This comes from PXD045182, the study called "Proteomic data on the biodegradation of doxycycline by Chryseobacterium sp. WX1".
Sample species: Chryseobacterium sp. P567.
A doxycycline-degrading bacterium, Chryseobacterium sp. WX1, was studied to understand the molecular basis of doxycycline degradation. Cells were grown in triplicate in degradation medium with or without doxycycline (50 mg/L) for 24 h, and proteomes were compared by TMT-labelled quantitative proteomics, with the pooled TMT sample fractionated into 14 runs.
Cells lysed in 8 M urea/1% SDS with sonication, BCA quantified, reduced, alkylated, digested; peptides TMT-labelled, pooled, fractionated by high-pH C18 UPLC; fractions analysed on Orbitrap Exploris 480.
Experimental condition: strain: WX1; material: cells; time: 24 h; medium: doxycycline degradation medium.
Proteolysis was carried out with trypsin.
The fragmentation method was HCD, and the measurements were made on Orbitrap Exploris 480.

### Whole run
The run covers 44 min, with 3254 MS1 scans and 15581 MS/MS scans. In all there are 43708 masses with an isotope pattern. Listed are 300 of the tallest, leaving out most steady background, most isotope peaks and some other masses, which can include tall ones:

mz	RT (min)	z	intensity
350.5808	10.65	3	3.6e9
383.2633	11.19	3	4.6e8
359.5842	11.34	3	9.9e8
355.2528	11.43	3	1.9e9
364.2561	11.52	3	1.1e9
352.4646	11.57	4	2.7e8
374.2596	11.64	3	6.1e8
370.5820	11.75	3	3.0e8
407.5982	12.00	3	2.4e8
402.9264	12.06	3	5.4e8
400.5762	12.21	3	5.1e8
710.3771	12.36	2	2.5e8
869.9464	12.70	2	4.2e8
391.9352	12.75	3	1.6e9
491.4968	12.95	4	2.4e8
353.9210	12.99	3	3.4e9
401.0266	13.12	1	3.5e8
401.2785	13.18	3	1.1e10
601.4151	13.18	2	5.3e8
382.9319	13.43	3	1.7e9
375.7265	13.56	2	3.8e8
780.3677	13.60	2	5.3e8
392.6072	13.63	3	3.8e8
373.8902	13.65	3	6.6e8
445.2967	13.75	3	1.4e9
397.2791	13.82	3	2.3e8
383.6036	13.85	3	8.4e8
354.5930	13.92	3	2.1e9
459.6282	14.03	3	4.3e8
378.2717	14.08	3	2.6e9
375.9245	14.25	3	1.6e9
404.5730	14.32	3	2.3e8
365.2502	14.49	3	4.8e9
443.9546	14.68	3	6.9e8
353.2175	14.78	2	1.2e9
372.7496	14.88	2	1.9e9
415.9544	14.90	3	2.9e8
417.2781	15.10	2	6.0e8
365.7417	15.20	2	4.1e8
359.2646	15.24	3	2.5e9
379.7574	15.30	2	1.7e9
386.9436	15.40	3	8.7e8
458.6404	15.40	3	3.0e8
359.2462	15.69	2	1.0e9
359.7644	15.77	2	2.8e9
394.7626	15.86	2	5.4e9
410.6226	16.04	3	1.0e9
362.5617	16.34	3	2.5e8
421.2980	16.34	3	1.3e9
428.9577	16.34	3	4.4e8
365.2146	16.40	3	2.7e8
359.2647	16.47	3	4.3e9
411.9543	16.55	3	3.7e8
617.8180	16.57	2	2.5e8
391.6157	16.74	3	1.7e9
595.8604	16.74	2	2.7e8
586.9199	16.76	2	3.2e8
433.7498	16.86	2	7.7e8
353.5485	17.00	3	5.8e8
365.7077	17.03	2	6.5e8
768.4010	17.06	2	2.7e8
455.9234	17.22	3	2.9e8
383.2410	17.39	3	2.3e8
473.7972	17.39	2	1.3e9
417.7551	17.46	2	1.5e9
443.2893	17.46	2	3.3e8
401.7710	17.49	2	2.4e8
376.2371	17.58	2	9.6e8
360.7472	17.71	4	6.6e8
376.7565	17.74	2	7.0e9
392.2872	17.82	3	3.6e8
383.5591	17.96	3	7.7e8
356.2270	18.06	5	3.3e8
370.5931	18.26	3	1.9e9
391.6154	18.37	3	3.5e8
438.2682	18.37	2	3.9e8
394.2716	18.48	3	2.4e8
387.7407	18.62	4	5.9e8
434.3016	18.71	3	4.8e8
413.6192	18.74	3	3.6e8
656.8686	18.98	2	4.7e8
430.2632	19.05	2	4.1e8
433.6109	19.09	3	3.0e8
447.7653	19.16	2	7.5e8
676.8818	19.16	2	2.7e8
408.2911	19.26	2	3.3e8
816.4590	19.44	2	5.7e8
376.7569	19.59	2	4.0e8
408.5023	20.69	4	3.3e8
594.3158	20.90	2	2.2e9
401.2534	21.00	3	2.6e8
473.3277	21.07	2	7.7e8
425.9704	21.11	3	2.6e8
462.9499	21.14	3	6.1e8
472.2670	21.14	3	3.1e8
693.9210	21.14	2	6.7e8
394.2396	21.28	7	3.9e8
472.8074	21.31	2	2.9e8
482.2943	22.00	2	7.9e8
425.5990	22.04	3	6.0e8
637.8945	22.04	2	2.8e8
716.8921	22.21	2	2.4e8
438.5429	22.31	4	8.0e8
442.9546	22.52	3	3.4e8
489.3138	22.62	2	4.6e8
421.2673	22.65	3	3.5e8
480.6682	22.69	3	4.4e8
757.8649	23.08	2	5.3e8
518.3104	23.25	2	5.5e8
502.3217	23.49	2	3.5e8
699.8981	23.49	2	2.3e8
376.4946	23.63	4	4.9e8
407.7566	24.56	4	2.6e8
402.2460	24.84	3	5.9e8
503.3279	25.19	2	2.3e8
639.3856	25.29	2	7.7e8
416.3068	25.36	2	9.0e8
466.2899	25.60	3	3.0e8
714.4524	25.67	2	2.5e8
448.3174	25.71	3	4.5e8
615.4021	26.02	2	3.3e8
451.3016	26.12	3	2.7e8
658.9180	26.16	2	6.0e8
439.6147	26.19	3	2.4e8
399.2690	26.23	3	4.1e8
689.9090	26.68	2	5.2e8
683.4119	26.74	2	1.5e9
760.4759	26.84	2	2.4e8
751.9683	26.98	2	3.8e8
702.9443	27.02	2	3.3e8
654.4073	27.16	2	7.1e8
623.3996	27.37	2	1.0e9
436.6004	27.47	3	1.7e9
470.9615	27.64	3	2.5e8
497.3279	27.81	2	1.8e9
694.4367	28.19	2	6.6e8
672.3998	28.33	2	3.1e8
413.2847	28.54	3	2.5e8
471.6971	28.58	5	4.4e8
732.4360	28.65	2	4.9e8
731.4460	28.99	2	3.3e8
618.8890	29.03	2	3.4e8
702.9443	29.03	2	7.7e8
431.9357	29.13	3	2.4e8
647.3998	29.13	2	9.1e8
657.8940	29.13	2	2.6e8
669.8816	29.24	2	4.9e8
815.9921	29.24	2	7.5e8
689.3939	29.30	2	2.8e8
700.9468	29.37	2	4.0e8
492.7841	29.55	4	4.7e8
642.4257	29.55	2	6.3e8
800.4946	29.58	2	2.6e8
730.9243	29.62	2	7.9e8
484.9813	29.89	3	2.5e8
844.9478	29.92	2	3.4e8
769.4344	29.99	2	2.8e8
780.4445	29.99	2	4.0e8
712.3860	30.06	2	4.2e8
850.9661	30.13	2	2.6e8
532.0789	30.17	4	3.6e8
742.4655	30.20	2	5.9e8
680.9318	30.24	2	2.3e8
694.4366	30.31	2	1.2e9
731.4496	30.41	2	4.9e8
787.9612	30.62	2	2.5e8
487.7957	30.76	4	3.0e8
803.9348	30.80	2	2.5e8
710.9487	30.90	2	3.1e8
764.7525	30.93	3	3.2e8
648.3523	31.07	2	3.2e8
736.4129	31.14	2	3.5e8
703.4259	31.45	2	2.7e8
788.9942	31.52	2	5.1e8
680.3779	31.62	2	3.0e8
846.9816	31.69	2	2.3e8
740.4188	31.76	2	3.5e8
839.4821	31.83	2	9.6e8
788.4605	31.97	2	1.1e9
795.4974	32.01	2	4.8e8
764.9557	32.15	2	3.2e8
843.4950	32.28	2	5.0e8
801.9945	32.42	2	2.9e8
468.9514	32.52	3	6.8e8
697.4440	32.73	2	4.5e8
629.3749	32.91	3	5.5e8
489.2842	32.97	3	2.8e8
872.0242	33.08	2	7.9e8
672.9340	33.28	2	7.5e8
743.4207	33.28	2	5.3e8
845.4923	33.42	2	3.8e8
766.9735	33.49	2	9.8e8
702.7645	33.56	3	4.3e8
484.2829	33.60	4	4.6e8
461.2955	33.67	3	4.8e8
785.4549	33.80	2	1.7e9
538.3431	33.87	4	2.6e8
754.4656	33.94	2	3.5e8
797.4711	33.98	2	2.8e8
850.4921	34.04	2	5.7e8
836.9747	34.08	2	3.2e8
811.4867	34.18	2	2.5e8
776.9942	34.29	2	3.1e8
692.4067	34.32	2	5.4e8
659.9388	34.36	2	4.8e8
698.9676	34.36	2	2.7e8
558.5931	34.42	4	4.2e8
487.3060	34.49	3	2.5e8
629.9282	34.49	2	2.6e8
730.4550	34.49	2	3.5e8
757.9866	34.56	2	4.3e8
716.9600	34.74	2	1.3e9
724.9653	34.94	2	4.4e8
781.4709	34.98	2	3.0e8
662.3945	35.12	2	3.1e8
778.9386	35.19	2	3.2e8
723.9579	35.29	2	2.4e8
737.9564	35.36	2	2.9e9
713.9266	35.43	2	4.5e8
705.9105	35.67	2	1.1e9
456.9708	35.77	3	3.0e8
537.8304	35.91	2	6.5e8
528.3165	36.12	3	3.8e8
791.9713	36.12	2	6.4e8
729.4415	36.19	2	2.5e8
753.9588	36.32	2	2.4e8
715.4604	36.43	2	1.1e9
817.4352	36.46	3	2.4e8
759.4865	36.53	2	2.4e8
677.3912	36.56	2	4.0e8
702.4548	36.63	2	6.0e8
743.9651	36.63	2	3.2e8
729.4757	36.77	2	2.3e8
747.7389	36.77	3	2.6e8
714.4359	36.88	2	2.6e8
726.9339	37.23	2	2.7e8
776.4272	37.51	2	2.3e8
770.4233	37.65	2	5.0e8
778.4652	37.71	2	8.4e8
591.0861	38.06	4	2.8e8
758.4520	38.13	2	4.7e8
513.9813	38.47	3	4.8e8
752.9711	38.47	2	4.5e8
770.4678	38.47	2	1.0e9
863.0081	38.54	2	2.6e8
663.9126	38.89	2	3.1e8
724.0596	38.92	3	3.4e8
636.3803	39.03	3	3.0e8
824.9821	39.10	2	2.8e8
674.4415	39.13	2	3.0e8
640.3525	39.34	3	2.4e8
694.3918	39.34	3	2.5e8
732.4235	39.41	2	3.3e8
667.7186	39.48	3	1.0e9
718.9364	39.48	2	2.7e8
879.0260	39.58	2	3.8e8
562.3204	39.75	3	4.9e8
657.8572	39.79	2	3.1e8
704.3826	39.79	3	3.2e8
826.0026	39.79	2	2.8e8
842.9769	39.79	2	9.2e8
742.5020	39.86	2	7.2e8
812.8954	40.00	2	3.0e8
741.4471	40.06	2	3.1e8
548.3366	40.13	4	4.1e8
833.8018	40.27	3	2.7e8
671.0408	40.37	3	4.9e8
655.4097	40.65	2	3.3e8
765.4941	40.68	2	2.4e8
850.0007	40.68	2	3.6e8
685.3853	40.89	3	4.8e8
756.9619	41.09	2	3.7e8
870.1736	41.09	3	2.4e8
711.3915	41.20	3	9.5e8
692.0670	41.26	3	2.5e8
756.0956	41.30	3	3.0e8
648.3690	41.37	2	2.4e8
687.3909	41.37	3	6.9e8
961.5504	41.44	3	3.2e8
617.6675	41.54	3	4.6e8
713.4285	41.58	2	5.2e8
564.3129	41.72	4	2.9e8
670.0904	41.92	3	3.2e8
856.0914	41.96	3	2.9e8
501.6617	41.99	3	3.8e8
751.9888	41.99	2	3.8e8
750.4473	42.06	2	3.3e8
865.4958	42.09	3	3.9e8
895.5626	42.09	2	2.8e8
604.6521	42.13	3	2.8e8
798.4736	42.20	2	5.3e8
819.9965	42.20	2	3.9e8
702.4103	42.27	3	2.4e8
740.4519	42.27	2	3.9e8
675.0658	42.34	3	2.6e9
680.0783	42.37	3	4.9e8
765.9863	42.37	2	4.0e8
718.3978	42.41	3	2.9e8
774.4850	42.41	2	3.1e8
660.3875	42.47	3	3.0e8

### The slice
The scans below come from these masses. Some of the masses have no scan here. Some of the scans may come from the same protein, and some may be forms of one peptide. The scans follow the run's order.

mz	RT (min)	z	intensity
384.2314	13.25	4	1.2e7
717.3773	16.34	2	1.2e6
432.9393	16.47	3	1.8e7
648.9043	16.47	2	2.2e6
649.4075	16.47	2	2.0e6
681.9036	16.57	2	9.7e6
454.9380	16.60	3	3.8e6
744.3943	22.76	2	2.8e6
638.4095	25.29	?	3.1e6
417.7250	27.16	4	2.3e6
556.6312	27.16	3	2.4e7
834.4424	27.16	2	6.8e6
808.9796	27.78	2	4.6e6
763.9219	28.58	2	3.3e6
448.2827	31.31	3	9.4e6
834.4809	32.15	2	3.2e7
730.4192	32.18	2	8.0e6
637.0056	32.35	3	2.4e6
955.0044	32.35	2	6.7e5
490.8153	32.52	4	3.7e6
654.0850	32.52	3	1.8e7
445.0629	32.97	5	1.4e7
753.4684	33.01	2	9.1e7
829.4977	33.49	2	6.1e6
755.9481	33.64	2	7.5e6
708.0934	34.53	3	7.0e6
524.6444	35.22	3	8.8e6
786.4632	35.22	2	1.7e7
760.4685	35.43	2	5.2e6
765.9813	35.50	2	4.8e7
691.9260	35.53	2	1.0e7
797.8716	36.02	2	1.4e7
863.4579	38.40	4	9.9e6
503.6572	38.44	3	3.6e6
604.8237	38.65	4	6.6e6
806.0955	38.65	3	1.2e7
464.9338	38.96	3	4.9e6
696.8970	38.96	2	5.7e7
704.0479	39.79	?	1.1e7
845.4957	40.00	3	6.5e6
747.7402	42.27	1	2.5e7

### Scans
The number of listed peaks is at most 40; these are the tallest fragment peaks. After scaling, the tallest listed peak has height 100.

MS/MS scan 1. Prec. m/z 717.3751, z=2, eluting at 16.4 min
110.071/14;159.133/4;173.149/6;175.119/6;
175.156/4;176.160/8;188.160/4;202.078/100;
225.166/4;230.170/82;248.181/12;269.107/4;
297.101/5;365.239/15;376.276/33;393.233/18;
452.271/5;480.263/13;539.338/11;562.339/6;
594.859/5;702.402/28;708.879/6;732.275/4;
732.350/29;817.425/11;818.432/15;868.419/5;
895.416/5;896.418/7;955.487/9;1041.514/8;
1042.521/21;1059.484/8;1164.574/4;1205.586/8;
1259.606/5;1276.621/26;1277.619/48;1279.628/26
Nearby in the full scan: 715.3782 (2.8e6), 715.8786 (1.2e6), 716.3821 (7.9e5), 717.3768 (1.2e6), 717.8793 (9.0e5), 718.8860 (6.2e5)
Interpretation: [TMT6plex]-YSHDYYK[TMT6plex]
Probability correct: 95%
Protein: TonB-dependent receptor (EU348_06015, A0A411DK81, Chryseobacterium indologenes)
Assignments: 110.071 is imm(H); 230.170 is whole tag; 365.239 is a1; 376.276 is y1; 393.233 is b1; 452.271 is a2; 480.263 is b2; 539.338 is y2; 702.402 is y3; 732.350 is b4; 817.425 is y4; 895.416 is b5; 1041.514 is y6

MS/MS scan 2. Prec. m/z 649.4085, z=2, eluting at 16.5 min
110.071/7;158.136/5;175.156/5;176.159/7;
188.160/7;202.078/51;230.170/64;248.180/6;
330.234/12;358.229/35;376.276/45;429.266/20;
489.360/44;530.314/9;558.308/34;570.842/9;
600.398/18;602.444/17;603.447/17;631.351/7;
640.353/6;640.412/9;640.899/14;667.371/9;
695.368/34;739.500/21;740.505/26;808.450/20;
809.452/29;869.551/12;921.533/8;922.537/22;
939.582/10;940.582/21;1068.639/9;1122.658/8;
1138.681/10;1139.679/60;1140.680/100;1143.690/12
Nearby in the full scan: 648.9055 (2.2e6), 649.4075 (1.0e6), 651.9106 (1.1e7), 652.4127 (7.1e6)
Interpretation: [TMT6plex]-QAEHIIK[TMT6plex] isolated at M+1
Probability correct: 99%
Protein: HlyC/CorC family transporter (EU348_02550, A0A411DIB7, Chryseobacterium indologenes)
Assignments: 110.071 is imm(H); 230.170 is whole tag; 330.234 is a1; 358.229 is b1; 376.276 is y1; 429.266 is b2; 489.360 is y2; 530.314 is a3; 558.308 is b3; 602.444 is y3; 603.447 is y3 isotope; 667.371 is a4; 695.368 is b4; 739.500 is y4; 740.505 is y4 isotope; 808.450 is b5; 809.452 is b5 isotope; 921.533 is b6; 922.537 is b6 isotope; 939.582 is y6; 940.582 is y6 isotope

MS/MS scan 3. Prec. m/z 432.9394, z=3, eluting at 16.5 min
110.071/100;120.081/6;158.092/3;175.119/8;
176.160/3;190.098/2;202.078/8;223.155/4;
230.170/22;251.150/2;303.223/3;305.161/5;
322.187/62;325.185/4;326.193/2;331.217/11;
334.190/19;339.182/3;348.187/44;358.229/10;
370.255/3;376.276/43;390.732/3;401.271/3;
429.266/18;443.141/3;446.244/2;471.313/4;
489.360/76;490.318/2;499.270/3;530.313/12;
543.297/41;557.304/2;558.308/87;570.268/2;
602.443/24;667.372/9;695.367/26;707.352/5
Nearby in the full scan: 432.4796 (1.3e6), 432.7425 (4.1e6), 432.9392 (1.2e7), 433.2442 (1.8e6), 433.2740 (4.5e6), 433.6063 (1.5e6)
Interpretation: [TMT6plex]-QAEHIIK[TMT6plex]
Probability correct: 99%
Protein: HlyC/CorC family transporter (EU348_02550, A0A411DIB7, Chryseobacterium indologenes)
Assignments: 110.071 is imm(H); 223.155 is int. HI-CO; 230.170 is whole tag; 251.150 is int. HI; 339.182 is b4-H2O^2; 348.187 is b4^2; 358.229 is b1; 370.255 is y4^2; 376.276 is y1; 401.271 is a2; 429.266 is b2; 489.360 is y2; 530.313 is a3; 558.308 is b3; 602.443 is y3; 667.372 is a4; 695.367 is b4

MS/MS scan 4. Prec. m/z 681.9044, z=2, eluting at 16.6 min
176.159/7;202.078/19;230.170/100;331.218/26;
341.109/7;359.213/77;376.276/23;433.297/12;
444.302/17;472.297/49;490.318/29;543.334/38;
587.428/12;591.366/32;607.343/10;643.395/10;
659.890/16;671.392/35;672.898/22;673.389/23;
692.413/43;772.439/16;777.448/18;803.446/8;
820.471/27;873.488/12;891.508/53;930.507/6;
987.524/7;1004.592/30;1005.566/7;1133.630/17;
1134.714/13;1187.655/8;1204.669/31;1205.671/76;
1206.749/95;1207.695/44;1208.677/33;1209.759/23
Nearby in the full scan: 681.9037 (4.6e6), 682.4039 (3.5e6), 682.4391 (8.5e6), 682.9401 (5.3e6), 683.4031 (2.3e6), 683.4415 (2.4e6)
Interpretation: [TMT6plex]-EIAQTTGGK[TMT6plex]
Probability correct: 99%
Protein: VWA domain-containing protein (EG352_09245, A0A1Z3W3G8, Chryseobacterium indologenes)
Assignments: 230.170 is whole tag; 331.218 is a1; 359.213 is b1; 376.276 is y1; 433.297 is y2; 444.302 is a2; 472.297 is b2; 490.318 is y3; 543.334 is b3; 591.366 is y4; 643.395 is a4; 671.392 is b4; 672.898 is p-H2O^2; 673.389 is p-NH3^2; 692.413 is y5; 772.439 is b5; 803.446 is y6-NH3; 820.471 is y6; 873.488 is b6; 891.508 is y7; 930.507 is b7; 987.524 is b8; 1004.592 is y8

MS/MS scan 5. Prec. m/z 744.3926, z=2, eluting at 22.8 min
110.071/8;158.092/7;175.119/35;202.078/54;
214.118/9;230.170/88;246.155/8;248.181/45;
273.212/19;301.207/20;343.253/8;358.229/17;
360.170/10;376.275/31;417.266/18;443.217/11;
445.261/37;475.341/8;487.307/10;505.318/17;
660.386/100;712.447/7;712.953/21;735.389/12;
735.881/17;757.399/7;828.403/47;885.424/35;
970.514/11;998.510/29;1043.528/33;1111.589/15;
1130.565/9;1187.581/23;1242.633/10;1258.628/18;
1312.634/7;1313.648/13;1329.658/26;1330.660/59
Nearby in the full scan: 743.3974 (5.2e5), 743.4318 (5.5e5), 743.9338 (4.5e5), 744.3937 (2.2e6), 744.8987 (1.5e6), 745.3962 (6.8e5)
Interpretation: [TMT6plex]-AGSPNGDGIIMAR
Probability correct: 99%
Protein: TonB-dependent receptor (EU348_06015, A0A411DK81, Chryseobacterium indologenes)
Assignments: 158.092 is y1-NH3; 175.119 is y1; 230.170 is whole tag; 246.155 is y2; 273.212 is a1; 301.207 is b1; 358.229 is b2; 360.170 is y3-NH3; 417.266 is a3; 445.261 is b3; 660.386 is y6; 735.389 is p-H2O^2; 735.881 is p-NH3^2; 757.399 is y7-H2O; 828.403 is b7; 885.424 is b8; 970.514 is a9; 998.510 is b9; 1043.528 is y10; 1111.589 is b10; 1130.565 is y11; 1187.581 is y12; 1242.633 is b11

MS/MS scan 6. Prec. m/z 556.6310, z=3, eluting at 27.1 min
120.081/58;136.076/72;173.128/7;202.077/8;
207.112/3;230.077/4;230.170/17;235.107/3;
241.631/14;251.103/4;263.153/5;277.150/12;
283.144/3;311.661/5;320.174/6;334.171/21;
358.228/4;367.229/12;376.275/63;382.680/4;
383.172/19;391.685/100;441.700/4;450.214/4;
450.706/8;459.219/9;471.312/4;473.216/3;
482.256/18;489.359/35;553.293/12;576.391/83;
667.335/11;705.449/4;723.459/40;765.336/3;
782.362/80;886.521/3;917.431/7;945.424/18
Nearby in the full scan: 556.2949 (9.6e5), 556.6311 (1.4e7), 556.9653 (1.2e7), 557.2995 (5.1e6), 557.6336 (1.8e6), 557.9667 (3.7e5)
Interpretation: [TMT6plex]-HDANDYFSIK[TMT6plex]
Probability correct: 99%
Protein: Uracil phosphoribosyltransferase (EU348_05710, A0A411DK23, Chryseobacterium indologenes)
Assignments: 120.081 is imm(F); 136.076 is imm(Y); 207.112 is int. FS-CO; 230.077 is int. ND; 230.170 is whole tag; 235.107 is int. FS; 241.631 is b2^2; 277.150 is b3^2; 334.171 is b4^2; 367.229 is b1; 376.275 is y1; 382.680 is b5-H2O^2; 383.172 is b5-NH3^2; 391.685 is b5^2; 473.216 is b6^2; 482.256 is b2; 489.359 is y2; 553.293 is b3; 576.391 is y3; 667.335 is b4; 705.449 is y4-H2O; 723.459 is y4; 765.336 is b5-NH3; 782.362 is b5; 886.521 is y5; 917.431 is a6; 945.424 is b6

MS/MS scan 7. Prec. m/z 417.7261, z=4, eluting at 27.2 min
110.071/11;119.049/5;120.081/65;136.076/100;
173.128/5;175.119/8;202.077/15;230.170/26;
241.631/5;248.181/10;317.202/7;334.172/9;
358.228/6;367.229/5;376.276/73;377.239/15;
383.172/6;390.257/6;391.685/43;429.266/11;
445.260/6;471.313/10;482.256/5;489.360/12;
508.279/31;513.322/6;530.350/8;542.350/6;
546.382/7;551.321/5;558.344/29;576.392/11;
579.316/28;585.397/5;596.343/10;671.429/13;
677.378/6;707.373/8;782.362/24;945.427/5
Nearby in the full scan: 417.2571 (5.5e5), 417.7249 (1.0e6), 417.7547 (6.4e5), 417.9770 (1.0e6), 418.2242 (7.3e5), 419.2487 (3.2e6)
Same neutral mass as scan 6, in a different charge state and at about the same time. Shared peaks include that scan's b2^2, b4^2, b5, b5^2, b6, y1, y2 and y3.
Interpretation: [TMT6plex]-HDANDYFSIK[TMT6plex]
Probability correct: 99%
Protein: Uracil phosphoribosyltransferase (EU348_05710, A0A411DK23, Chryseobacterium indologenes)
Assignments: 110.071 is imm(H); 120.081 is imm(F); 136.076 is imm(Y); 230.170 is whole tag; 241.631 is b2^2; 334.172 is b4^2; 367.229 is b1; 376.276 is y1; 383.172 is b5-NH3^2; 391.685 is b5^2; 482.256 is b2; 489.360 is y2; 576.392 is y3; 782.362 is b5; 945.427 is b6

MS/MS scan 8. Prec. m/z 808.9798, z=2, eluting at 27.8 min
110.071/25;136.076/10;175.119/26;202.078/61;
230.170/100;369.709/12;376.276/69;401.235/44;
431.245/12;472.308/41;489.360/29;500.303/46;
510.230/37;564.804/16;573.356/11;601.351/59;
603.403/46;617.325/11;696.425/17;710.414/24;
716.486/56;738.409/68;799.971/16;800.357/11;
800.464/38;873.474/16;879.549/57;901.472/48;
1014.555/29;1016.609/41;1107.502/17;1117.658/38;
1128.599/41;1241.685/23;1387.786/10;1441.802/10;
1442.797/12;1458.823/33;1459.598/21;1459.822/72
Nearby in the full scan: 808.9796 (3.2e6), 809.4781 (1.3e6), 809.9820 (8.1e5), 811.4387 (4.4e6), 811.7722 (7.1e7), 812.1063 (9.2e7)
Interpretation: [TMT6plex]-GNVTHYLNIK[TMT6plex]
Probability correct: 99%
Protein: Single-stranded-DNA-specific exonuclease RecJ (recJ, A0A1Z3W7H8, Chryseobacterium indologenes)
Assignments: 110.071 is imm(H); 136.076 is imm(Y); 230.170 is whole tag; 369.709 is b5^2; 376.276 is y1; 401.235 is b2; 472.308 is a3; 489.360 is y2; 500.303 is b3; 564.804 is b8^2; 573.356 is a4; 601.351 is b4; 603.403 is y3; 710.414 is a5; 716.486 is y4; 738.409 is b5; 799.971 is p-H2O^2; 800.464 is p-NH3^2; 873.474 is a6; 879.549 is y5; 901.472 is b6; 1014.555 is b7; 1016.609 is y6; 1117.658 is y7; 1128.599 is b8; 1241.685 is b9

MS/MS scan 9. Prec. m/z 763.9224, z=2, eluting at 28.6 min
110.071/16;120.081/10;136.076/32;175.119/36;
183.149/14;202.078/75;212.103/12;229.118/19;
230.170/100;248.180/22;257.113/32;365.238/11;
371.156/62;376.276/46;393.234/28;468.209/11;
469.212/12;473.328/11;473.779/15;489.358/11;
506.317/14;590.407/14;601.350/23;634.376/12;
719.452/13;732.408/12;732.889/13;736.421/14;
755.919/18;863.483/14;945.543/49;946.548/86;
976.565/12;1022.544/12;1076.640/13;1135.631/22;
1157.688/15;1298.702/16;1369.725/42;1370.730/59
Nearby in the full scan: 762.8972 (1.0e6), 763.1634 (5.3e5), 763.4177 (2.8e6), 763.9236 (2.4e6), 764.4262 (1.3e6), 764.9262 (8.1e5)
Interpretation: [TMT6plex]-YLQQTLVYNR
Probability correct: 70%
Protein: Decaprenyl-phosphate phosphoribosyltransferase (QX233_16050, A0AAJ1VK72, Chryseobacterium gambrini), if the peptide is right
Assignments: 136.076 is imm(Y); 175.119 is y1; 230.170 is whole tag; 365.238 is a1; 393.234 is b1; 506.317 is b2; 634.376 is b3; 863.483 is b5; 976.565 is b6

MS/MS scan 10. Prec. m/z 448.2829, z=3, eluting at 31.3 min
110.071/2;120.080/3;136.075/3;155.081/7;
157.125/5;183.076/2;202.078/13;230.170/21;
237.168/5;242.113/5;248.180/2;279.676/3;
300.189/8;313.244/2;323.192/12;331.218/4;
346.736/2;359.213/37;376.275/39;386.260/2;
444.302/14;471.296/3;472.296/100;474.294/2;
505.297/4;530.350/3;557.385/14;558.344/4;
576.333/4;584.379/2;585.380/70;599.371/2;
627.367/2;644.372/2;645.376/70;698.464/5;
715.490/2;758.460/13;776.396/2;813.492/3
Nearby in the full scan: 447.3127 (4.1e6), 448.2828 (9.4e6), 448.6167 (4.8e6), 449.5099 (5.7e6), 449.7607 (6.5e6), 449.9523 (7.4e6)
Interpretation: [TMT6plex]-ELIIDT[Dehydrated]AK[TMT6plex]
Probability correct: 85%
Protein: M42 family peptidase (EU348_21195, A0A411DT69, Chryseobacterium indologenes)
Assignments: 155.081 is int. T[Dehydrated]A; 230.170 is whole tag; 323.192 is y4^2; 331.218 is a1; 359.213 is b1; 376.275 is y1; 444.302 is a2; 472.296 is b2; 530.350 is y3; 557.385 is a3; 585.380 is b3; 627.367 is y4-H2O; 645.376 is y4; 698.464 is b4; 758.460 is y5; 813.492 is b5

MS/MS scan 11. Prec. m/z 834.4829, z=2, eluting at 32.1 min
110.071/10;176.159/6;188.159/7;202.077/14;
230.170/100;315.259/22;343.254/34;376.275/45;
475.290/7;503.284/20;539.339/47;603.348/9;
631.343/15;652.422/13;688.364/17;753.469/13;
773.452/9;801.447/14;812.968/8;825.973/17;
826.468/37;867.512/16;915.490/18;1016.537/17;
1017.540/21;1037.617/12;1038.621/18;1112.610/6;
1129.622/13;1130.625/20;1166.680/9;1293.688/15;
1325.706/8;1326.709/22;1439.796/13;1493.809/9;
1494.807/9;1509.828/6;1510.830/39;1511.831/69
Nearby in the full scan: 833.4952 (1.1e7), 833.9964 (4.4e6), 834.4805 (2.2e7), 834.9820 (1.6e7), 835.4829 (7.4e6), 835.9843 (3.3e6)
Interpretation: [TMT6plex]-LC[Carbamidomethyl]QGLNTIYK[TMT6plex]
Probability correct: 99%
Protein: Single-stranded-DNA-specific exonuclease RecJ (recJ, A0A1Z3W7H8, Chryseobacterium indologenes)
Assignments: 230.170 is whole tag; 315.259 is a1; 343.254 is b1; 376.275 is y1; 475.290 is a2; 503.284 is b2; 539.339 is y2; 603.348 is a3; 631.343 is b3; 652.422 is y3; 688.364 is b4; 753.469 is y4; 773.452 is a5; 801.447 is b5; 825.973 is p-NH3^2; 867.512 is y5; 915.490 is b6; 1016.537 is b7; 1017.540 is b7 isotope; 1037.617 is y7; 1129.622 is b8; 1325.706 is y9

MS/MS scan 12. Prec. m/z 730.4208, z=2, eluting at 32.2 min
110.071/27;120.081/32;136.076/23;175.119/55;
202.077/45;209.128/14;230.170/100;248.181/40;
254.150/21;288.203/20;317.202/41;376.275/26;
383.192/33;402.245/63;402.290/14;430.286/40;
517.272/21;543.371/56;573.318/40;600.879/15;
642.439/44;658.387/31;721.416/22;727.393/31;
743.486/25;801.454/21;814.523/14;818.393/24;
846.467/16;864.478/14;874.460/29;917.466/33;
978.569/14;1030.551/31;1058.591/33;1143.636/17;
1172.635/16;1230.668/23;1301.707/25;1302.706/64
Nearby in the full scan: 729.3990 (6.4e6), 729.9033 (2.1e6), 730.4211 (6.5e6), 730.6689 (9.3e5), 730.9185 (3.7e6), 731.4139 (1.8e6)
Interpretation: [TMT6plex]-SLLVTAEDNIR
Probability correct: 50%
Close rivals: [TMT6plex]-SILVTAEDNIR (50%)
These differ only by I and L, which have the same mass.
Protein: Dephospho-CoA kinase (coaE, A0A1Z3W5N2, Chryseobacterium indologenes)
Assignments for the first candidate: 175.119 is y1; 230.170 is whole tag; 288.203 is y2; 317.202 is b1; 402.245 is y3; 402.290 is a2; 430.286 is b2; 517.272 is y4; 543.371 is b3; 642.439 is b4; 721.416 is p-H2O^2; 743.486 is b5; 814.523 is b6; 818.393 is y7; 917.466 is y8; 1030.551 is y9; 1058.591 is b8; 1143.636 is y10; 1172.635 is b9

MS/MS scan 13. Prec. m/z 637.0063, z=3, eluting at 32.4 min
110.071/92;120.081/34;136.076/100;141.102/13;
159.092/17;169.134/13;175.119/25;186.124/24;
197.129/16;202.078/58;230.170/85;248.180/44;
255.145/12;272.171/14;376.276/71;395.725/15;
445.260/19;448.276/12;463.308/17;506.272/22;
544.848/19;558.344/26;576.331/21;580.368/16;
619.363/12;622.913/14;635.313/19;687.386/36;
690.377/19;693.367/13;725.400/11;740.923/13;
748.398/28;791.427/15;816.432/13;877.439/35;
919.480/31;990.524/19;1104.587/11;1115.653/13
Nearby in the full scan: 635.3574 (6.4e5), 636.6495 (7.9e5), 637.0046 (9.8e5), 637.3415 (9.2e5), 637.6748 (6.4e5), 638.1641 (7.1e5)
Interpretation: [TMT6plex]-FAQGGTQIELEAYPR
Probability correct: 99%
Protein: YaiO family outer membrane beta-barrel protein (yaiO, A0A411DL75, Chryseobacterium indologenes)
Assignments: 120.081 is imm(F); 136.076 is imm(Y); 175.119 is y1; 230.170 is whole tag; 255.145 is y2-NH3; 272.171 is y2; 448.276 is b2; 506.272 is y4; 576.331 is b3; 635.313 is y5; 690.377 is b5; 748.398 is y6; 791.427 is b6; 877.439 is y7; 919.480 is b7; 990.524 is y8

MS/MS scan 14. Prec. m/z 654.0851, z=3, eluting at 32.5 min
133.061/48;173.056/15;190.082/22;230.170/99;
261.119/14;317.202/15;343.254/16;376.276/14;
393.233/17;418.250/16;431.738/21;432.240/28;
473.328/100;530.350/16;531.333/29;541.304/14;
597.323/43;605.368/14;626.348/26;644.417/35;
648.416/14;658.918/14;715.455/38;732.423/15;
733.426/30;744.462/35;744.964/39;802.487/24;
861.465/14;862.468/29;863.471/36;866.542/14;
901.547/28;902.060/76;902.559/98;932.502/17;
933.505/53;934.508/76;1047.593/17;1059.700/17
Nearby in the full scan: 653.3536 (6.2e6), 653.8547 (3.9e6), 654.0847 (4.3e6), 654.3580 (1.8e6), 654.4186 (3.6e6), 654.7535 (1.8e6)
Interpretation: [TMT6plex]-STLLASVSAAK[TMT6plex]PK[TMT6plex]
Probability correct: 99%
Protein: GTPase Obg (obgE, A0A1Z3VX98, Chryseobacterium indologenes)
Assignments: 230.170 is whole tag; 317.202 is b1; 376.276 is y1; 418.250 is b2; 473.328 is y2; 530.350 is y6^2; 531.333 is b3; 644.417 is b4; 658.918 is y9^2; 715.455 is b5; 744.462 is b11^2; 744.964 is b11^2 isotope; 802.487 is b6; 901.547 is b7; 1059.700 is y6

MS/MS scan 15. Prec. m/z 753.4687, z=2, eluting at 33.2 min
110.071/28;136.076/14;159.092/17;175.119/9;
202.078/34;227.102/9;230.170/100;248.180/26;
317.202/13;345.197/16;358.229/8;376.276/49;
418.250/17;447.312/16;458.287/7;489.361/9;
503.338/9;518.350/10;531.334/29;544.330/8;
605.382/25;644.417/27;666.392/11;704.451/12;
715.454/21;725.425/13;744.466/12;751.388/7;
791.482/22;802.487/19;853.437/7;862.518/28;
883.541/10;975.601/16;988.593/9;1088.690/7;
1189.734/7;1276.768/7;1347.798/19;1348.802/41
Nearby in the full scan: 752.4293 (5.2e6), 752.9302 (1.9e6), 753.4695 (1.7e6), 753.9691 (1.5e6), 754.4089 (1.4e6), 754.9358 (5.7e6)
Against scan 14, the neutral mass is about 454.31 Da lighter. The peaks in common include scan 14's b1, b2, b3, b4, b5, b6 and y1. Moved by the same mass: that scan's y6 to 605.382 (y4 here).
Interpretation: [TMT6plex]-STLLASVSAAK[TMT6plex]
Probability correct: 99%
Protein: GTPase Obg (obgE, A0A1Z3VX98, Chryseobacterium indologenes)
Assignments: 230.170 is whole tag; 317.202 is b1; 376.276 is y1; 418.250 is b2; 447.312 is y2; 503.338 is a3; 518.350 is y3; 531.334 is b3; 605.382 is y4; 644.417 is b4; 704.451 is y5; 715.454 is b5; 744.466 is p-H2O^2; 791.482 is y6; 802.487 is b6; 862.518 is y7; 883.541 is b7-H2O; 975.601 is y8; 988.593 is b8; 1088.690 is y9; 1189.734 is y10

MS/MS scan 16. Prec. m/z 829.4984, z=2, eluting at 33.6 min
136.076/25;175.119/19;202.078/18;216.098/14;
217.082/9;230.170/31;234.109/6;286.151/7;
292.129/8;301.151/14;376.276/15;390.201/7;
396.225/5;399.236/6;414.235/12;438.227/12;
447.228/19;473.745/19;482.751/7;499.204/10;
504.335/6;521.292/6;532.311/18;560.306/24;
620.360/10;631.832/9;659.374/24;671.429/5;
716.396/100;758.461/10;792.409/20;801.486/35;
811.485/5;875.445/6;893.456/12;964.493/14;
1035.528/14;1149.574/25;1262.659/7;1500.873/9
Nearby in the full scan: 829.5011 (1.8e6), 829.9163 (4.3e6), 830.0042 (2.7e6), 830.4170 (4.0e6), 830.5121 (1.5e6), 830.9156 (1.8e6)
Interpretation: [TMT6plex]-QQRNEIRQK[TMT6plex]
Probability correct: 50%
Assignments: 230.170 is whole tag; 376.276 is y1; 504.335 is y2

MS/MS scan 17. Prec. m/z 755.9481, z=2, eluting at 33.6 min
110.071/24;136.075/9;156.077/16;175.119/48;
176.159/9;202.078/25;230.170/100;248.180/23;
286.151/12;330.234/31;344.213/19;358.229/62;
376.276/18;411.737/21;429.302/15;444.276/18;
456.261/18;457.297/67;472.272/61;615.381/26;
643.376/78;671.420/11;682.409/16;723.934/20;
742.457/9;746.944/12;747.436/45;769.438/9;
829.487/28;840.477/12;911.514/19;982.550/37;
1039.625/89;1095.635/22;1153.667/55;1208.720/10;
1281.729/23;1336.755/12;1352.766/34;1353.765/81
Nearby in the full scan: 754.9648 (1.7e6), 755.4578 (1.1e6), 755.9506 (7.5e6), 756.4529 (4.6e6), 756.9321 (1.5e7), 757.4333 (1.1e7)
Interpretation: [TMT6plex]-QNPISAAALLQR
Probability correct: 99%
Protein: TonB-dependent receptor (EU348_06015, A0A411DK81, Chryseobacterium indologenes)
Assignments: 175.119 is y1; 230.170 is whole tag; 286.151 is y2-NH3; 330.234 is a1; 358.229 is b1; 444.276 is a2; 472.272 is b2; 671.420 is y6; 682.409 is b4; 742.457 is y7; 746.944 is p-H2O^2; 747.436 is p-NH3^2; 769.438 is b5; 829.487 is y8; 840.477 is b6; 911.514 is b7; 982.550 is b8; 1039.625 is y10; 1095.635 is b9; 1153.667 is y11; 1208.720 is b10

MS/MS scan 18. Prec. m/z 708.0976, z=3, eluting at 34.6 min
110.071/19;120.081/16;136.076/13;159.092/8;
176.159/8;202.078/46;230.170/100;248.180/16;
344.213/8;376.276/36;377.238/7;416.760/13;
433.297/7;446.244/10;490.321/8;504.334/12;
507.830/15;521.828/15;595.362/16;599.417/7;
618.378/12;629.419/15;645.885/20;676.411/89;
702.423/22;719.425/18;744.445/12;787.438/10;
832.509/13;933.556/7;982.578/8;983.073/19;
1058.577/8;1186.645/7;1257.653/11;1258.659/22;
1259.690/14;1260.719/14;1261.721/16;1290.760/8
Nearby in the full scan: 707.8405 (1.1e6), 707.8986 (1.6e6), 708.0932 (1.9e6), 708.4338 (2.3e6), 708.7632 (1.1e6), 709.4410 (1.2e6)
Interpretation: [TMT6plex]-NMK[TMT6plex]PIFTLTNQK[TMT6plex]
Probability correct: 90%
Protein: Single-stranded-DNA-specific exonuclease RecJ (recJ, A0A1Z3W7H8, Chryseobacterium indologenes)
Assignments: 120.081 is imm(F); 230.170 is whole tag; 344.213 is b1; 376.276 is y1; 416.760 is b3^2; 504.334 is y2; 521.828 is b5^2; 595.362 is b6^2; 618.378 is y3; 645.885 is b7^2; 702.423 is b8^2; 719.425 is y4; 744.445 is b9-NH3^2; 832.509 is b3; 933.556 is y6; 1290.760 is b7

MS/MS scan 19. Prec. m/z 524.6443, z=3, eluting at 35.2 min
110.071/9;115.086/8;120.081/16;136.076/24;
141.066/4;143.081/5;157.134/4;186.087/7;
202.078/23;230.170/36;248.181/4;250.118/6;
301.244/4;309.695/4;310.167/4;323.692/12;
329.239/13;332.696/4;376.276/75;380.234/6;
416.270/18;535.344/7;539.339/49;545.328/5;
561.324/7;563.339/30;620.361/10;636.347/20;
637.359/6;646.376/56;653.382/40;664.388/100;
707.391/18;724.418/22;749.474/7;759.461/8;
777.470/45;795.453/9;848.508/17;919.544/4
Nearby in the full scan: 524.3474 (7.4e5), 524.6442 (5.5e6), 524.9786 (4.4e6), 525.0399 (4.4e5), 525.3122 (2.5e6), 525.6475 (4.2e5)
Interpretation: [TMT6plex]-VSFTLAANYK[TMT6plex]
Probability correct: 99%
Protein: TonB-dependent receptor (EU348_06015, A0A411DK81, Chryseobacterium indologenes)
Assignments: 115.086 is int. AA-CO; 120.081 is imm(F); 136.076 is imm(Y); 143.081 is int. AA; 186.087 is int. AN; 230.170 is whole tag; 301.244 is a1; 329.239 is b1; 376.276 is y1; 416.270 is b2; 535.344 is a3; 539.339 is y2; 545.328 is b3-H2O; 563.339 is b3; 646.376 is b4-H2O; 653.382 is y3; 664.388 is b4; 707.391 is y4-NH3; 724.418 is y4; 749.474 is a5; 759.461 is b5-H2O; 777.470 is b5; 795.453 is y5; 848.508 is b6; 919.544 is b7

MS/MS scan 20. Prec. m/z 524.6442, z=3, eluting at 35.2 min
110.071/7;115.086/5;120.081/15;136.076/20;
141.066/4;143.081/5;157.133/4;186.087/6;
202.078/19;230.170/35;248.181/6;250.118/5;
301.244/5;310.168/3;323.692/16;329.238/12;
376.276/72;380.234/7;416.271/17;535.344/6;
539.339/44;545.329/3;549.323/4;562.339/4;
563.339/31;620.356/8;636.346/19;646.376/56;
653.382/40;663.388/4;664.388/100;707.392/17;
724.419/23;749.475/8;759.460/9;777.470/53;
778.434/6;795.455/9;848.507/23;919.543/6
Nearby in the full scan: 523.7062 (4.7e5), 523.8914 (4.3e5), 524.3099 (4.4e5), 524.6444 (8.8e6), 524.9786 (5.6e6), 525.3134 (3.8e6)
The same precursor as scan 19 and at about the same time. Shared peaks include that scan's b5, b6, b7, y1, y2, y3, y4 and y5.
Interpretation: [TMT6plex]-VSFTLAANYK[TMT6plex]
Probability correct: 99%
Protein: TonB-dependent receptor (EU348_06015, A0A411DK81, Chryseobacterium indologenes)
Assignments: 115.086 is int. AA-CO; 120.081 is imm(F); 136.076 is imm(Y); 143.081 is int. AA; 186.087 is int. AN; 230.170 is whole tag; 301.244 is a1; 329.238 is b1; 376.276 is y1; 416.271 is b2; 535.344 is a3; 539.339 is y2; 545.329 is b3-H2O; 563.339 is b3; 646.376 is b4-H2O; 653.382 is y3; 664.388 is b4; 707.392 is y4-NH3; 724.419 is y4; 749.475 is a5; 759.460 is b5-H2O; 777.470 is b5; 778.434 is y5-NH3; 795.455 is y5; 848.507 is b6; 919.543 is b7

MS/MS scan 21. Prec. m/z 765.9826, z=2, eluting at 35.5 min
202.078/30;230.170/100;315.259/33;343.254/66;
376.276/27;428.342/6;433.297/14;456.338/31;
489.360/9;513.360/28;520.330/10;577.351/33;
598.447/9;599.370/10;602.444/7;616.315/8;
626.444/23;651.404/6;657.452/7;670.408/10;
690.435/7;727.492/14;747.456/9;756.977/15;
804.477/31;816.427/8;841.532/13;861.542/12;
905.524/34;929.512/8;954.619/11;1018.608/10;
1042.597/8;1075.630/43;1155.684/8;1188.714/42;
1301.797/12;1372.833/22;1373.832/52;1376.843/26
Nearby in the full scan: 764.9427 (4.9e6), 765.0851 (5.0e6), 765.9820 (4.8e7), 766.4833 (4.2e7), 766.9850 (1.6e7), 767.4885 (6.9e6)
Interpretation: [TMT6plex]-IIGLTGGIGSGK[TMT6plex]
Probability correct: 99%
Protein: Dephospho-CoA kinase (coaE, A0A1Z3W5N2, Chryseobacterium indologenes)
Assignments: 230.170 is whole tag; 315.259 is a1; 343.254 is b1; 376.276 is y1; 428.342 is a2; 433.297 is y2; 456.338 is b2; 513.360 is b3; 520.330 is y3; 577.351 is y4; 598.447 is a4; 626.444 is b4; 690.435 is y5; 727.492 is b5; 747.456 is y6; 756.977 is p-H2O^2; 804.477 is y7; 841.532 is b7; 905.524 is y8; 954.619 is b8; 1018.608 is y9; 1075.630 is y10; 1155.684 is b11; 1188.714 is y11

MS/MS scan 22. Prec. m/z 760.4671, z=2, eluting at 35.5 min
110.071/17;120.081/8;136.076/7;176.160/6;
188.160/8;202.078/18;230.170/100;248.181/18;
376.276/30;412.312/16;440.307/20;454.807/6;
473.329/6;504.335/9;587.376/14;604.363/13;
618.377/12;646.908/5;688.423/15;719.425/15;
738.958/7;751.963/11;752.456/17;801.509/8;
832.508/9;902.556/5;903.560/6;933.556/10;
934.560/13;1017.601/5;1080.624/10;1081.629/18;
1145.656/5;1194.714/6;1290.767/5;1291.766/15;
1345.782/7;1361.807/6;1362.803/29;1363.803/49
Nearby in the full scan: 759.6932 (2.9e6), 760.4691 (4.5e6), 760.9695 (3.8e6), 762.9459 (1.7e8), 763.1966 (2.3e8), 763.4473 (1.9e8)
Compared with scan 18, this peptide measures about 602.35 Da lighter. Recurring here: scan 18's y1, y2, y3, y4 and y6. Moved by the same mass: scan 18's b7 to 688.423 (b4 here).
Interpretation: [TMT6plex]-PIFTLTNQK[TMT6plex]
Probability correct: 99%
Protein: Single-stranded-DNA-specific exonuclease RecJ (recJ, A0A1Z3W7H8, Chryseobacterium indologenes)
Assignments: 120.081 is imm(F); 230.170 is whole tag; 376.276 is y1; 412.312 is a2; 440.307 is b2; 504.335 is y2; 587.376 is b3; 618.377 is y3; 688.423 is b4; 719.425 is y4; 801.509 is b5; 832.508 is y5; 902.556 is b6; 933.556 is y6; 1080.624 is y7

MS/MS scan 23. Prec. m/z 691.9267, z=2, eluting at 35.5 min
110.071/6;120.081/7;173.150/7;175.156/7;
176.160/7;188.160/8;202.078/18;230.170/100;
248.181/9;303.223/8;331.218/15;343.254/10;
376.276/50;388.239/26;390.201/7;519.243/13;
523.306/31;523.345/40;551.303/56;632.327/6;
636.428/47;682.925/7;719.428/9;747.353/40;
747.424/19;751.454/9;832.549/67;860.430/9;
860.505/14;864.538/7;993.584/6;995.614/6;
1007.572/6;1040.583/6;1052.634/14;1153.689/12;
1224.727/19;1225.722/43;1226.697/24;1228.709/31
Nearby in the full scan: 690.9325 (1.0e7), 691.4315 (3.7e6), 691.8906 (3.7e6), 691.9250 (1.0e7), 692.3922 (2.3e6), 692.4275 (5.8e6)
Interpretation: [TMT6plex]-TGYPVLFK[TMT6plex]
Probability correct: 50%
Close rivals: [TMT6plex]-TGYPVIFK[TMT6plex] (50%)
These differ only by I and L, which have the same mass.
Protein: SusD/RagB family nutrient-binding outer membrane lipoprotein (EU348_17840, A0A411DRG6, Chryseobacterium indologenes)
Assignments for the first candidate: 120.081 is imm(F); 230.170 is whole tag; 303.223 is a1; 331.218 is b1; 376.276 is y1; 388.239 is b2; 523.306 is a3; 523.345 is y2; 551.303 is b3; 636.428 is y3; 682.925 is p-H2O^2; 719.428 is a5; 747.424 is b5; 832.549 is y5; 860.505 is b6; 995.614 is y6; 1007.572 is b7; 1052.634 is y7

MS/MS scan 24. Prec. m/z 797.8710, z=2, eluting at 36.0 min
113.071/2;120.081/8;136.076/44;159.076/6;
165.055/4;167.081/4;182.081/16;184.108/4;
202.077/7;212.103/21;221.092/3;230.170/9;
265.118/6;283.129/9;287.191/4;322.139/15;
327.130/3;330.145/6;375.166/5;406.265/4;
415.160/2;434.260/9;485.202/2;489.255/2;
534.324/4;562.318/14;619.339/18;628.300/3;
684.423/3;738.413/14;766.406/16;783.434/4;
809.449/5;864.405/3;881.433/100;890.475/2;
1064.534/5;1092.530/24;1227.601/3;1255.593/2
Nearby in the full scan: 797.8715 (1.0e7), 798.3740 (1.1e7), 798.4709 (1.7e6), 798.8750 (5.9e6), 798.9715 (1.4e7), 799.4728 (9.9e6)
Interpretation: [TMT6plex]-GFQGFDPNYGTY
Probability correct: 99%
Protein: TonB-dependent receptor (EU348_06015, A0A411DK81, Chryseobacterium indologenes)
Assignments: 120.081 is imm(F); 136.076 is imm(Y); 159.076 is int. GT; 182.081 is y1; 184.108 is int. PN-CO; 212.103 is int. PN; 221.092 is int. YG; 230.170 is whole tag; 265.118 is y2-H2O; 283.129 is y2; 287.191 is b1; 322.139 is y3-H2O; 327.130 is int. DPN; 375.166 is int. PNY; 406.265 is a2; 434.260 is b2; 485.202 is y4-H2O; 534.324 is a3; 562.318 is b3; 619.339 is b4; 738.413 is a5; 766.406 is b5; 864.405 is b6-NH3; 881.433 is b6; 1064.534 is a8; 1092.530 is b8; 1227.601 is a9; 1255.593 is b9

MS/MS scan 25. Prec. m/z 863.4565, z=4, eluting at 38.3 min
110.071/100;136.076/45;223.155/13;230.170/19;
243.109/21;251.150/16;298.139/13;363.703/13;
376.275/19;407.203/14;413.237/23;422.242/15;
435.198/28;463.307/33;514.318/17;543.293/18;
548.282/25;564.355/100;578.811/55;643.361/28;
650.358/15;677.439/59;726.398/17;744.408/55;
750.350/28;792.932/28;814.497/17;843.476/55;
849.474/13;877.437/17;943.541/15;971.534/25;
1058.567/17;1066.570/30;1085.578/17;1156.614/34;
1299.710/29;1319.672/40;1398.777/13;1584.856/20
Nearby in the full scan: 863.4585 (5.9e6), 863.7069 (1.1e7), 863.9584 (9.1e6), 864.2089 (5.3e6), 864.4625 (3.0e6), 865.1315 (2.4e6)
Interpretation: [TMT6plex]-QGVETVQNAYPEAHIWVGAIDEHLTSK[TMT6plex]
Probability correct: 99%
Protein: Uracil phosphoribosyltransferase (EU348_05710, A0A411DK23, Chryseobacterium indologenes)
Assignments: 110.071 is imm(H); 136.076 is imm(Y); 223.155 is y2-H2O^2; 230.170 is whole tag; 243.109 is int. QN; 251.150 is int. HI; 298.139 is int. PEA; 376.275 is y1; 435.198 is int. PEAH; 463.307 is y2; 514.318 is b3; 548.282 is int. PEAHI; 564.355 is y3; 643.361 is b4; 650.358 is y10^2; 677.439 is y4; 726.398 is b5-H2O; 744.408 is b5; 792.932 is y12^2; 814.497 is y5; 843.476 is b6; 849.474 is y13^2; 877.437 is b14^2; 943.541 is y6; 971.534 is b7; 1058.567 is y7; 1066.570 is y17^2; 1085.578 is b8; 1156.614 is b9; 1299.710 is y10; 1319.672 is b10; 1398.777 is y11; 1584.856 is y12

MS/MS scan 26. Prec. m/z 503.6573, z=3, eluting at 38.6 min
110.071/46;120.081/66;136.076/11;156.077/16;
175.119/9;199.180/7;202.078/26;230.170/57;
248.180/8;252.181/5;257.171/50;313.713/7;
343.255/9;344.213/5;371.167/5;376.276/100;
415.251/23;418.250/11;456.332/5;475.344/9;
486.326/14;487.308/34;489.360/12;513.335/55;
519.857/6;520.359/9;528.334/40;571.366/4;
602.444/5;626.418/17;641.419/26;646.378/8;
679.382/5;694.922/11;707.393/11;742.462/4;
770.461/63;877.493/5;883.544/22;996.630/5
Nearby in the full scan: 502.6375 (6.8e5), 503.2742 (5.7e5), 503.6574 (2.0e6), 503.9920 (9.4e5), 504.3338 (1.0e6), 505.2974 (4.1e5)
Interpretation: [TMT6plex]-NAIIELLHK[TMT6plex]
Probability correct: 99%
Protein: DUF4760 domain-containing protein (EU348_21655, A0A411DTC2, Chryseobacterium indologenes)
Assignments: 110.071 is imm(H); 230.170 is whole tag; 257.171 is y2^2; 313.713 is y3^2; 344.213 is b1; 376.276 is y1; 415.251 is b2; 513.335 is y2; 528.334 is b3; 626.418 is y3; 641.419 is b4; 742.462 is a5; 770.461 is b5; 883.544 is b6; 996.630 is b7

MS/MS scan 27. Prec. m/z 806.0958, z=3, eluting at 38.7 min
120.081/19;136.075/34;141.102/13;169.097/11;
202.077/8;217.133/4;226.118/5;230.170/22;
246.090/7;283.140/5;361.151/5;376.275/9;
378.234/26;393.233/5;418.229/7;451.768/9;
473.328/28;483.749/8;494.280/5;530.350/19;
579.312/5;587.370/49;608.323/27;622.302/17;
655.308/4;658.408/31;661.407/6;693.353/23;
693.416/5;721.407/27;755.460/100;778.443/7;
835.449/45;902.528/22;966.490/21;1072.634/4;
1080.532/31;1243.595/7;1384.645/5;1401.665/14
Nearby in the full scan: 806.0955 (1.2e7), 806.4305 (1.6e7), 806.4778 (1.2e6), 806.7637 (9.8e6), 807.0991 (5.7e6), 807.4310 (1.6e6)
Interpretation: [TMT6plex]-YTNINMNYTGIFPAGGPK[TMT6plex]
Probability correct: 99%
Protein: a variant or close relative of TonB-dependent receptor (EU348_06015, A0A411DK81, Chryseobacterium indologenes)
Assignments: 120.081 is imm(F); 136.075 is imm(Y); 141.102 is int. PA-CO; 169.097 is int. PA; 226.118 is int. PAG; 230.170 is whole tag; 246.090 is int. NM; 283.140 is int. PAGG; 376.275 is y1; 378.234 is y6^2; 393.233 is b1; 451.768 is y7^2; 473.328 is y2; 494.280 is b2; 530.350 is y3; 587.370 is y4; 608.323 is b3; 658.408 is y5; 693.416 is a4; 721.407 is b4; 755.460 is y6; 835.449 is b5; 902.528 is y7; 966.490 is b6; 1072.634 is y9; 1080.532 is b7; 1243.595 is b8; 1384.645 is b10-NH3; 1401.665 is b10

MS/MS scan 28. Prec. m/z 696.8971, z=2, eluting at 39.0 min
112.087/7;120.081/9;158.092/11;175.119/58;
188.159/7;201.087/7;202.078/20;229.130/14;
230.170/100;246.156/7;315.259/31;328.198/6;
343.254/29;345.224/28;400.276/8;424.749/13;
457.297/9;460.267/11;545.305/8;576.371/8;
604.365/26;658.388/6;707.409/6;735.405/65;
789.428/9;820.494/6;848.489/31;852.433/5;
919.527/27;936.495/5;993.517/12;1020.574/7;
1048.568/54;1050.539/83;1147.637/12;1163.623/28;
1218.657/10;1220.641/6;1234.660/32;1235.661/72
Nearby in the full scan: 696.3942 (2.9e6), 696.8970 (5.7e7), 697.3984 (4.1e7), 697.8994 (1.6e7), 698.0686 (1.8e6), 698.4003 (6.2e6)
Interpretation: [TMT6plex]-IGGFMIAEVAR
Probability correct: 99%
Protein: M42 family peptidase (EU348_21195, A0A411DT69, Chryseobacterium indologenes)
Assignments: 112.087 is imm(R-NH3); 120.081 is imm(F); 158.092 is y1-NH3; 175.119 is y1; 201.087 is int. AE; 229.130 is y2-NH3; 230.170 is whole tag; 246.156 is y2; 315.259 is a1; 328.198 is y3-NH3; 343.254 is b1; 345.224 is y3; 400.276 is b2; 457.297 is b3; 545.305 is y5; 576.371 is a4; 604.365 is b4; 658.388 is y6; 707.409 is a5; 735.405 is b5; 789.428 is y7; 820.494 is a6; 848.489 is b6; 919.527 is b7; 936.495 is y8; 993.517 is y9; 1020.574 is a8; 1048.568 is b8; 1050.539 is y10; 1147.637 is b9

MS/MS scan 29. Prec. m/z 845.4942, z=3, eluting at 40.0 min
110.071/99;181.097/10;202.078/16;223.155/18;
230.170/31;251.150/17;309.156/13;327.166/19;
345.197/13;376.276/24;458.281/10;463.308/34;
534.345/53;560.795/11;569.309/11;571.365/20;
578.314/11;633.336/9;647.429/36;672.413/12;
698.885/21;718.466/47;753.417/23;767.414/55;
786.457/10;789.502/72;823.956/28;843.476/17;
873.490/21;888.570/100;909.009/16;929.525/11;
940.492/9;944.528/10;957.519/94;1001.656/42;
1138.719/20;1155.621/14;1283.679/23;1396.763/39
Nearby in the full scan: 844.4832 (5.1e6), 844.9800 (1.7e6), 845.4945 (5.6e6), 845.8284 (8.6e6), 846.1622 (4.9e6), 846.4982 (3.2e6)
Interpretation: [TMT6plex]-DLLTNGNPTQLHIVAAIASK[TMT6plex]
Probability correct: 99%
Protein: Uracil phosphoribosyltransferase (EU348_05710, A0A411DK23, Chryseobacterium indologenes)
Assignments: 110.071 is imm(H); 223.155 is y2-H2O^2; 230.170 is whole tag; 251.150 is int. LH; 309.156 is int. PTQ-H2O; 327.166 is int. PTQ; 345.197 is b1; 376.276 is y1; 458.281 is b2; 463.308 is y2; 534.345 is y3; 571.365 is b3; 647.429 is y4; 672.413 is b4; 718.466 is y5; 767.414 is b12^2; 786.457 is b5; 789.502 is y6; 823.956 is b13^2; 843.476 is b6; 873.490 is b14^2; 888.570 is y7; 909.009 is b15^2; 929.525 is a7; 940.492 is b7-NH3; 944.528 is b16^2; 957.519 is b7; 1001.656 is y8; 1138.719 is y9; 1155.621 is b9; 1283.679 is b10; 1396.763 is b11

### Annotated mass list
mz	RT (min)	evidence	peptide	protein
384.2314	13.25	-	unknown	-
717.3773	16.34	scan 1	[TMT6plex]-YSHDYYK[TMT6plex]	TonB-dependent receptor (A0A411DK81)
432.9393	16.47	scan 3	[TMT6plex]-QAEHIIK[TMT6plex]	HlyC/CorC family transporter (A0A411DIB7)
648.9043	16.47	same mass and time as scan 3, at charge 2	[TMT6plex]-QAEHIIK[TMT6plex]	HlyC/CorC family transporter (A0A411DIB7)
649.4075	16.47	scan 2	[TMT6plex]-QAEHIIK[TMT6plex] isolated at M+1	HlyC/CorC family transporter (A0A411DIB7)
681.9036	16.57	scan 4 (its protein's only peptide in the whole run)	[TMT6plex]-EIAQTTGGK[TMT6plex]	VWA domain-containing protein (A0A1Z3W3G8) (rests on one peptide)
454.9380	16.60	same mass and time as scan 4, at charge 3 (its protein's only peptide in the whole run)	[TMT6plex]-EIAQTTGGK[TMT6plex]	VWA domain-containing protein (A0A1Z3W3G8) (rests on one peptide)
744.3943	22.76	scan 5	[TMT6plex]-AGSPNGDGIIMAR	TonB-dependent receptor (A0A411DK81)
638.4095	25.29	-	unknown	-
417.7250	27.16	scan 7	[TMT6plex]-HDANDYFSIK[TMT6plex]	Uracil phosphoribosyltransferase (A0A411DK23)
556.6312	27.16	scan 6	[TMT6plex]-HDANDYFSIK[TMT6plex]	Uracil phosphoribosyltransferase (A0A411DK23)
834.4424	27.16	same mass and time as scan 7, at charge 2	[TMT6plex]-HDANDYFSIK[TMT6plex]	Uracil phosphoribosyltransferase (A0A411DK23)
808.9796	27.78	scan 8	[TMT6plex]-GNVTHYLNIK[TMT6plex]	recJ
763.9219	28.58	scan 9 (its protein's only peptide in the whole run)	[TMT6plex]-YLQQTLVYNR (uncertain)	Decaprenyl-phosphate phosphoribosyltransferase (A0AAJ1VK72), if the peptide is right (rests on one peptide)
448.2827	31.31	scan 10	[TMT6plex]-ELIIDT[Dehydrated]AK[TMT6plex]	M42 family peptidase (A0A411DT69)
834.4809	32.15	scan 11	[TMT6plex]-LC[Carbamidomethyl]QGLNTIYK[TMT6plex]	recJ
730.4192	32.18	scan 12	[TMT6plex]-SLLVTAEDNIR (I or L uncertain)	coaE
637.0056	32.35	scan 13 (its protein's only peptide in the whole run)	[TMT6plex]-FAQGGTQIELEAYPR	yaiO (rests on one peptide)
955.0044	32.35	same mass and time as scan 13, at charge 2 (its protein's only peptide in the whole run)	[TMT6plex]-FAQGGTQIELEAYPR	yaiO (rests on one peptide)
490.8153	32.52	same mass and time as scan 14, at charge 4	[TMT6plex]-STLLASVSAAK[TMT6plex]PK[TMT6plex]	obgE
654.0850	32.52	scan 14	[TMT6plex]-STLLASVSAAK[TMT6plex]PK[TMT6plex]	obgE
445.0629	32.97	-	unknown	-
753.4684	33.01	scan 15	[TMT6plex]-STLLASVSAAK[TMT6plex]	obgE
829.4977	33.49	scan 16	[TMT6plex]-QQRNEIRQK[TMT6plex] (uncertain)	-
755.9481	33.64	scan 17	[TMT6plex]-QNPISAAALLQR	TonB-dependent receptor (A0A411DK81)
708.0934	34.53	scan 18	[TMT6plex]-NMK[TMT6plex]PIFTLTNQK[TMT6plex]	recJ
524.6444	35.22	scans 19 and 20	[TMT6plex]-VSFTLAANYK[TMT6plex]	TonB-dependent receptor (A0A411DK81)
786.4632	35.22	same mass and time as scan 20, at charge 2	[TMT6plex]-VSFTLAANYK[TMT6plex]	TonB-dependent receptor (A0A411DK81)
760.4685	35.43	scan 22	[TMT6plex]-PIFTLTNQK[TMT6plex]	recJ
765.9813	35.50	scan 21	[TMT6plex]-IIGLTGGIGSGK[TMT6plex]	coaE
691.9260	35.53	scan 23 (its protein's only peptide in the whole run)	[TMT6plex]-TGYPVLFK[TMT6plex] (I or L uncertain)	SusD/RagB family nutrient-binding outer membrane lipoprotein (A0A411DRG6) (rests on one peptide)
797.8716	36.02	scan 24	[TMT6plex]-GFQGFDPNYGTY	TonB-dependent receptor (A0A411DK81)
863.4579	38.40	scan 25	[TMT6plex]-QGVETVQNAYPEAHIWVGAIDEHLTSK[TMT6plex]	Uracil phosphoribosyltransferase (A0A411DK23)
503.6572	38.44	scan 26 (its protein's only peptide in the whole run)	[TMT6plex]-NAIIELLHK[TMT6plex]	DUF4760 domain-containing protein (A0A411DTC2) (rests on one peptide)
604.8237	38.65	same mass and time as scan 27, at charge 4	[TMT6plex]-YTNINMNYTGIFPAGGPK[TMT6plex]	a variant or close relative of TonB-dependent receptor (A0A411DK81)
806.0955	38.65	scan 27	[TMT6plex]-YTNINMNYTGIFPAGGPK[TMT6plex]	a variant or close relative of TonB-dependent receptor (A0A411DK81)
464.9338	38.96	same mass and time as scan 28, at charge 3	[TMT6plex]-IGGFMIAEVAR	M42 family peptidase (A0A411DT69)
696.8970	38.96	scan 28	[TMT6plex]-IGGFMIAEVAR	M42 family peptidase (A0A411DT69)
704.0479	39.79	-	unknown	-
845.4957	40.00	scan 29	[TMT6plex]-DLLTNGNPTQLHIVAAIASK[TMT6plex]	Uracil phosphoribosyltransferase (A0A411DK23)
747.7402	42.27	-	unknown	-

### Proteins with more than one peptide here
- Scans 1, 5, 17, 19, 20, 24 and 27: 6 peptides of TonB-dependent receptor (EU348_06015, A0A411DK81, Chryseobacterium indologenes) or of its close relatives.
- Scans 6, 7, 25 and 29: 3 peptides of Uracil phosphoribosyltransferase (EU348_05710, A0A411DK23, Chryseobacterium indologenes). These scans cover residues 107-116 and 149-195 of its 216 residues.
- Scans 8, 11, 18 and 22: 4 peptides of Single-stranded-DNA-specific exonuclease RecJ (recJ, A0A1Z3W7H8, Chryseobacterium indologenes). These scans cover residues 206-215, 484-495 and 555-564 of its 570 residues.
- Scans 10 and 28: 2 peptides of M42 family peptidase (EU348_21195, A0A411DT69, Chryseobacterium indologenes). These scans cover residues 182-192 and 274-281 of its 357 residues.
- Scans 12 and 21: 2 peptides of Dephospho-CoA kinase (coaE, A0A1Z3W5N2, Chryseobacterium indologenes). These scans cover residues 19-30 and 142-152 of its 209 residues.
- Scans 14 and 15: 2 peptides of GTPase Obg (obgE, A0A1Z3VX98, Chryseobacterium indologenes). These scans cover residues 173-185 of its 327 residues.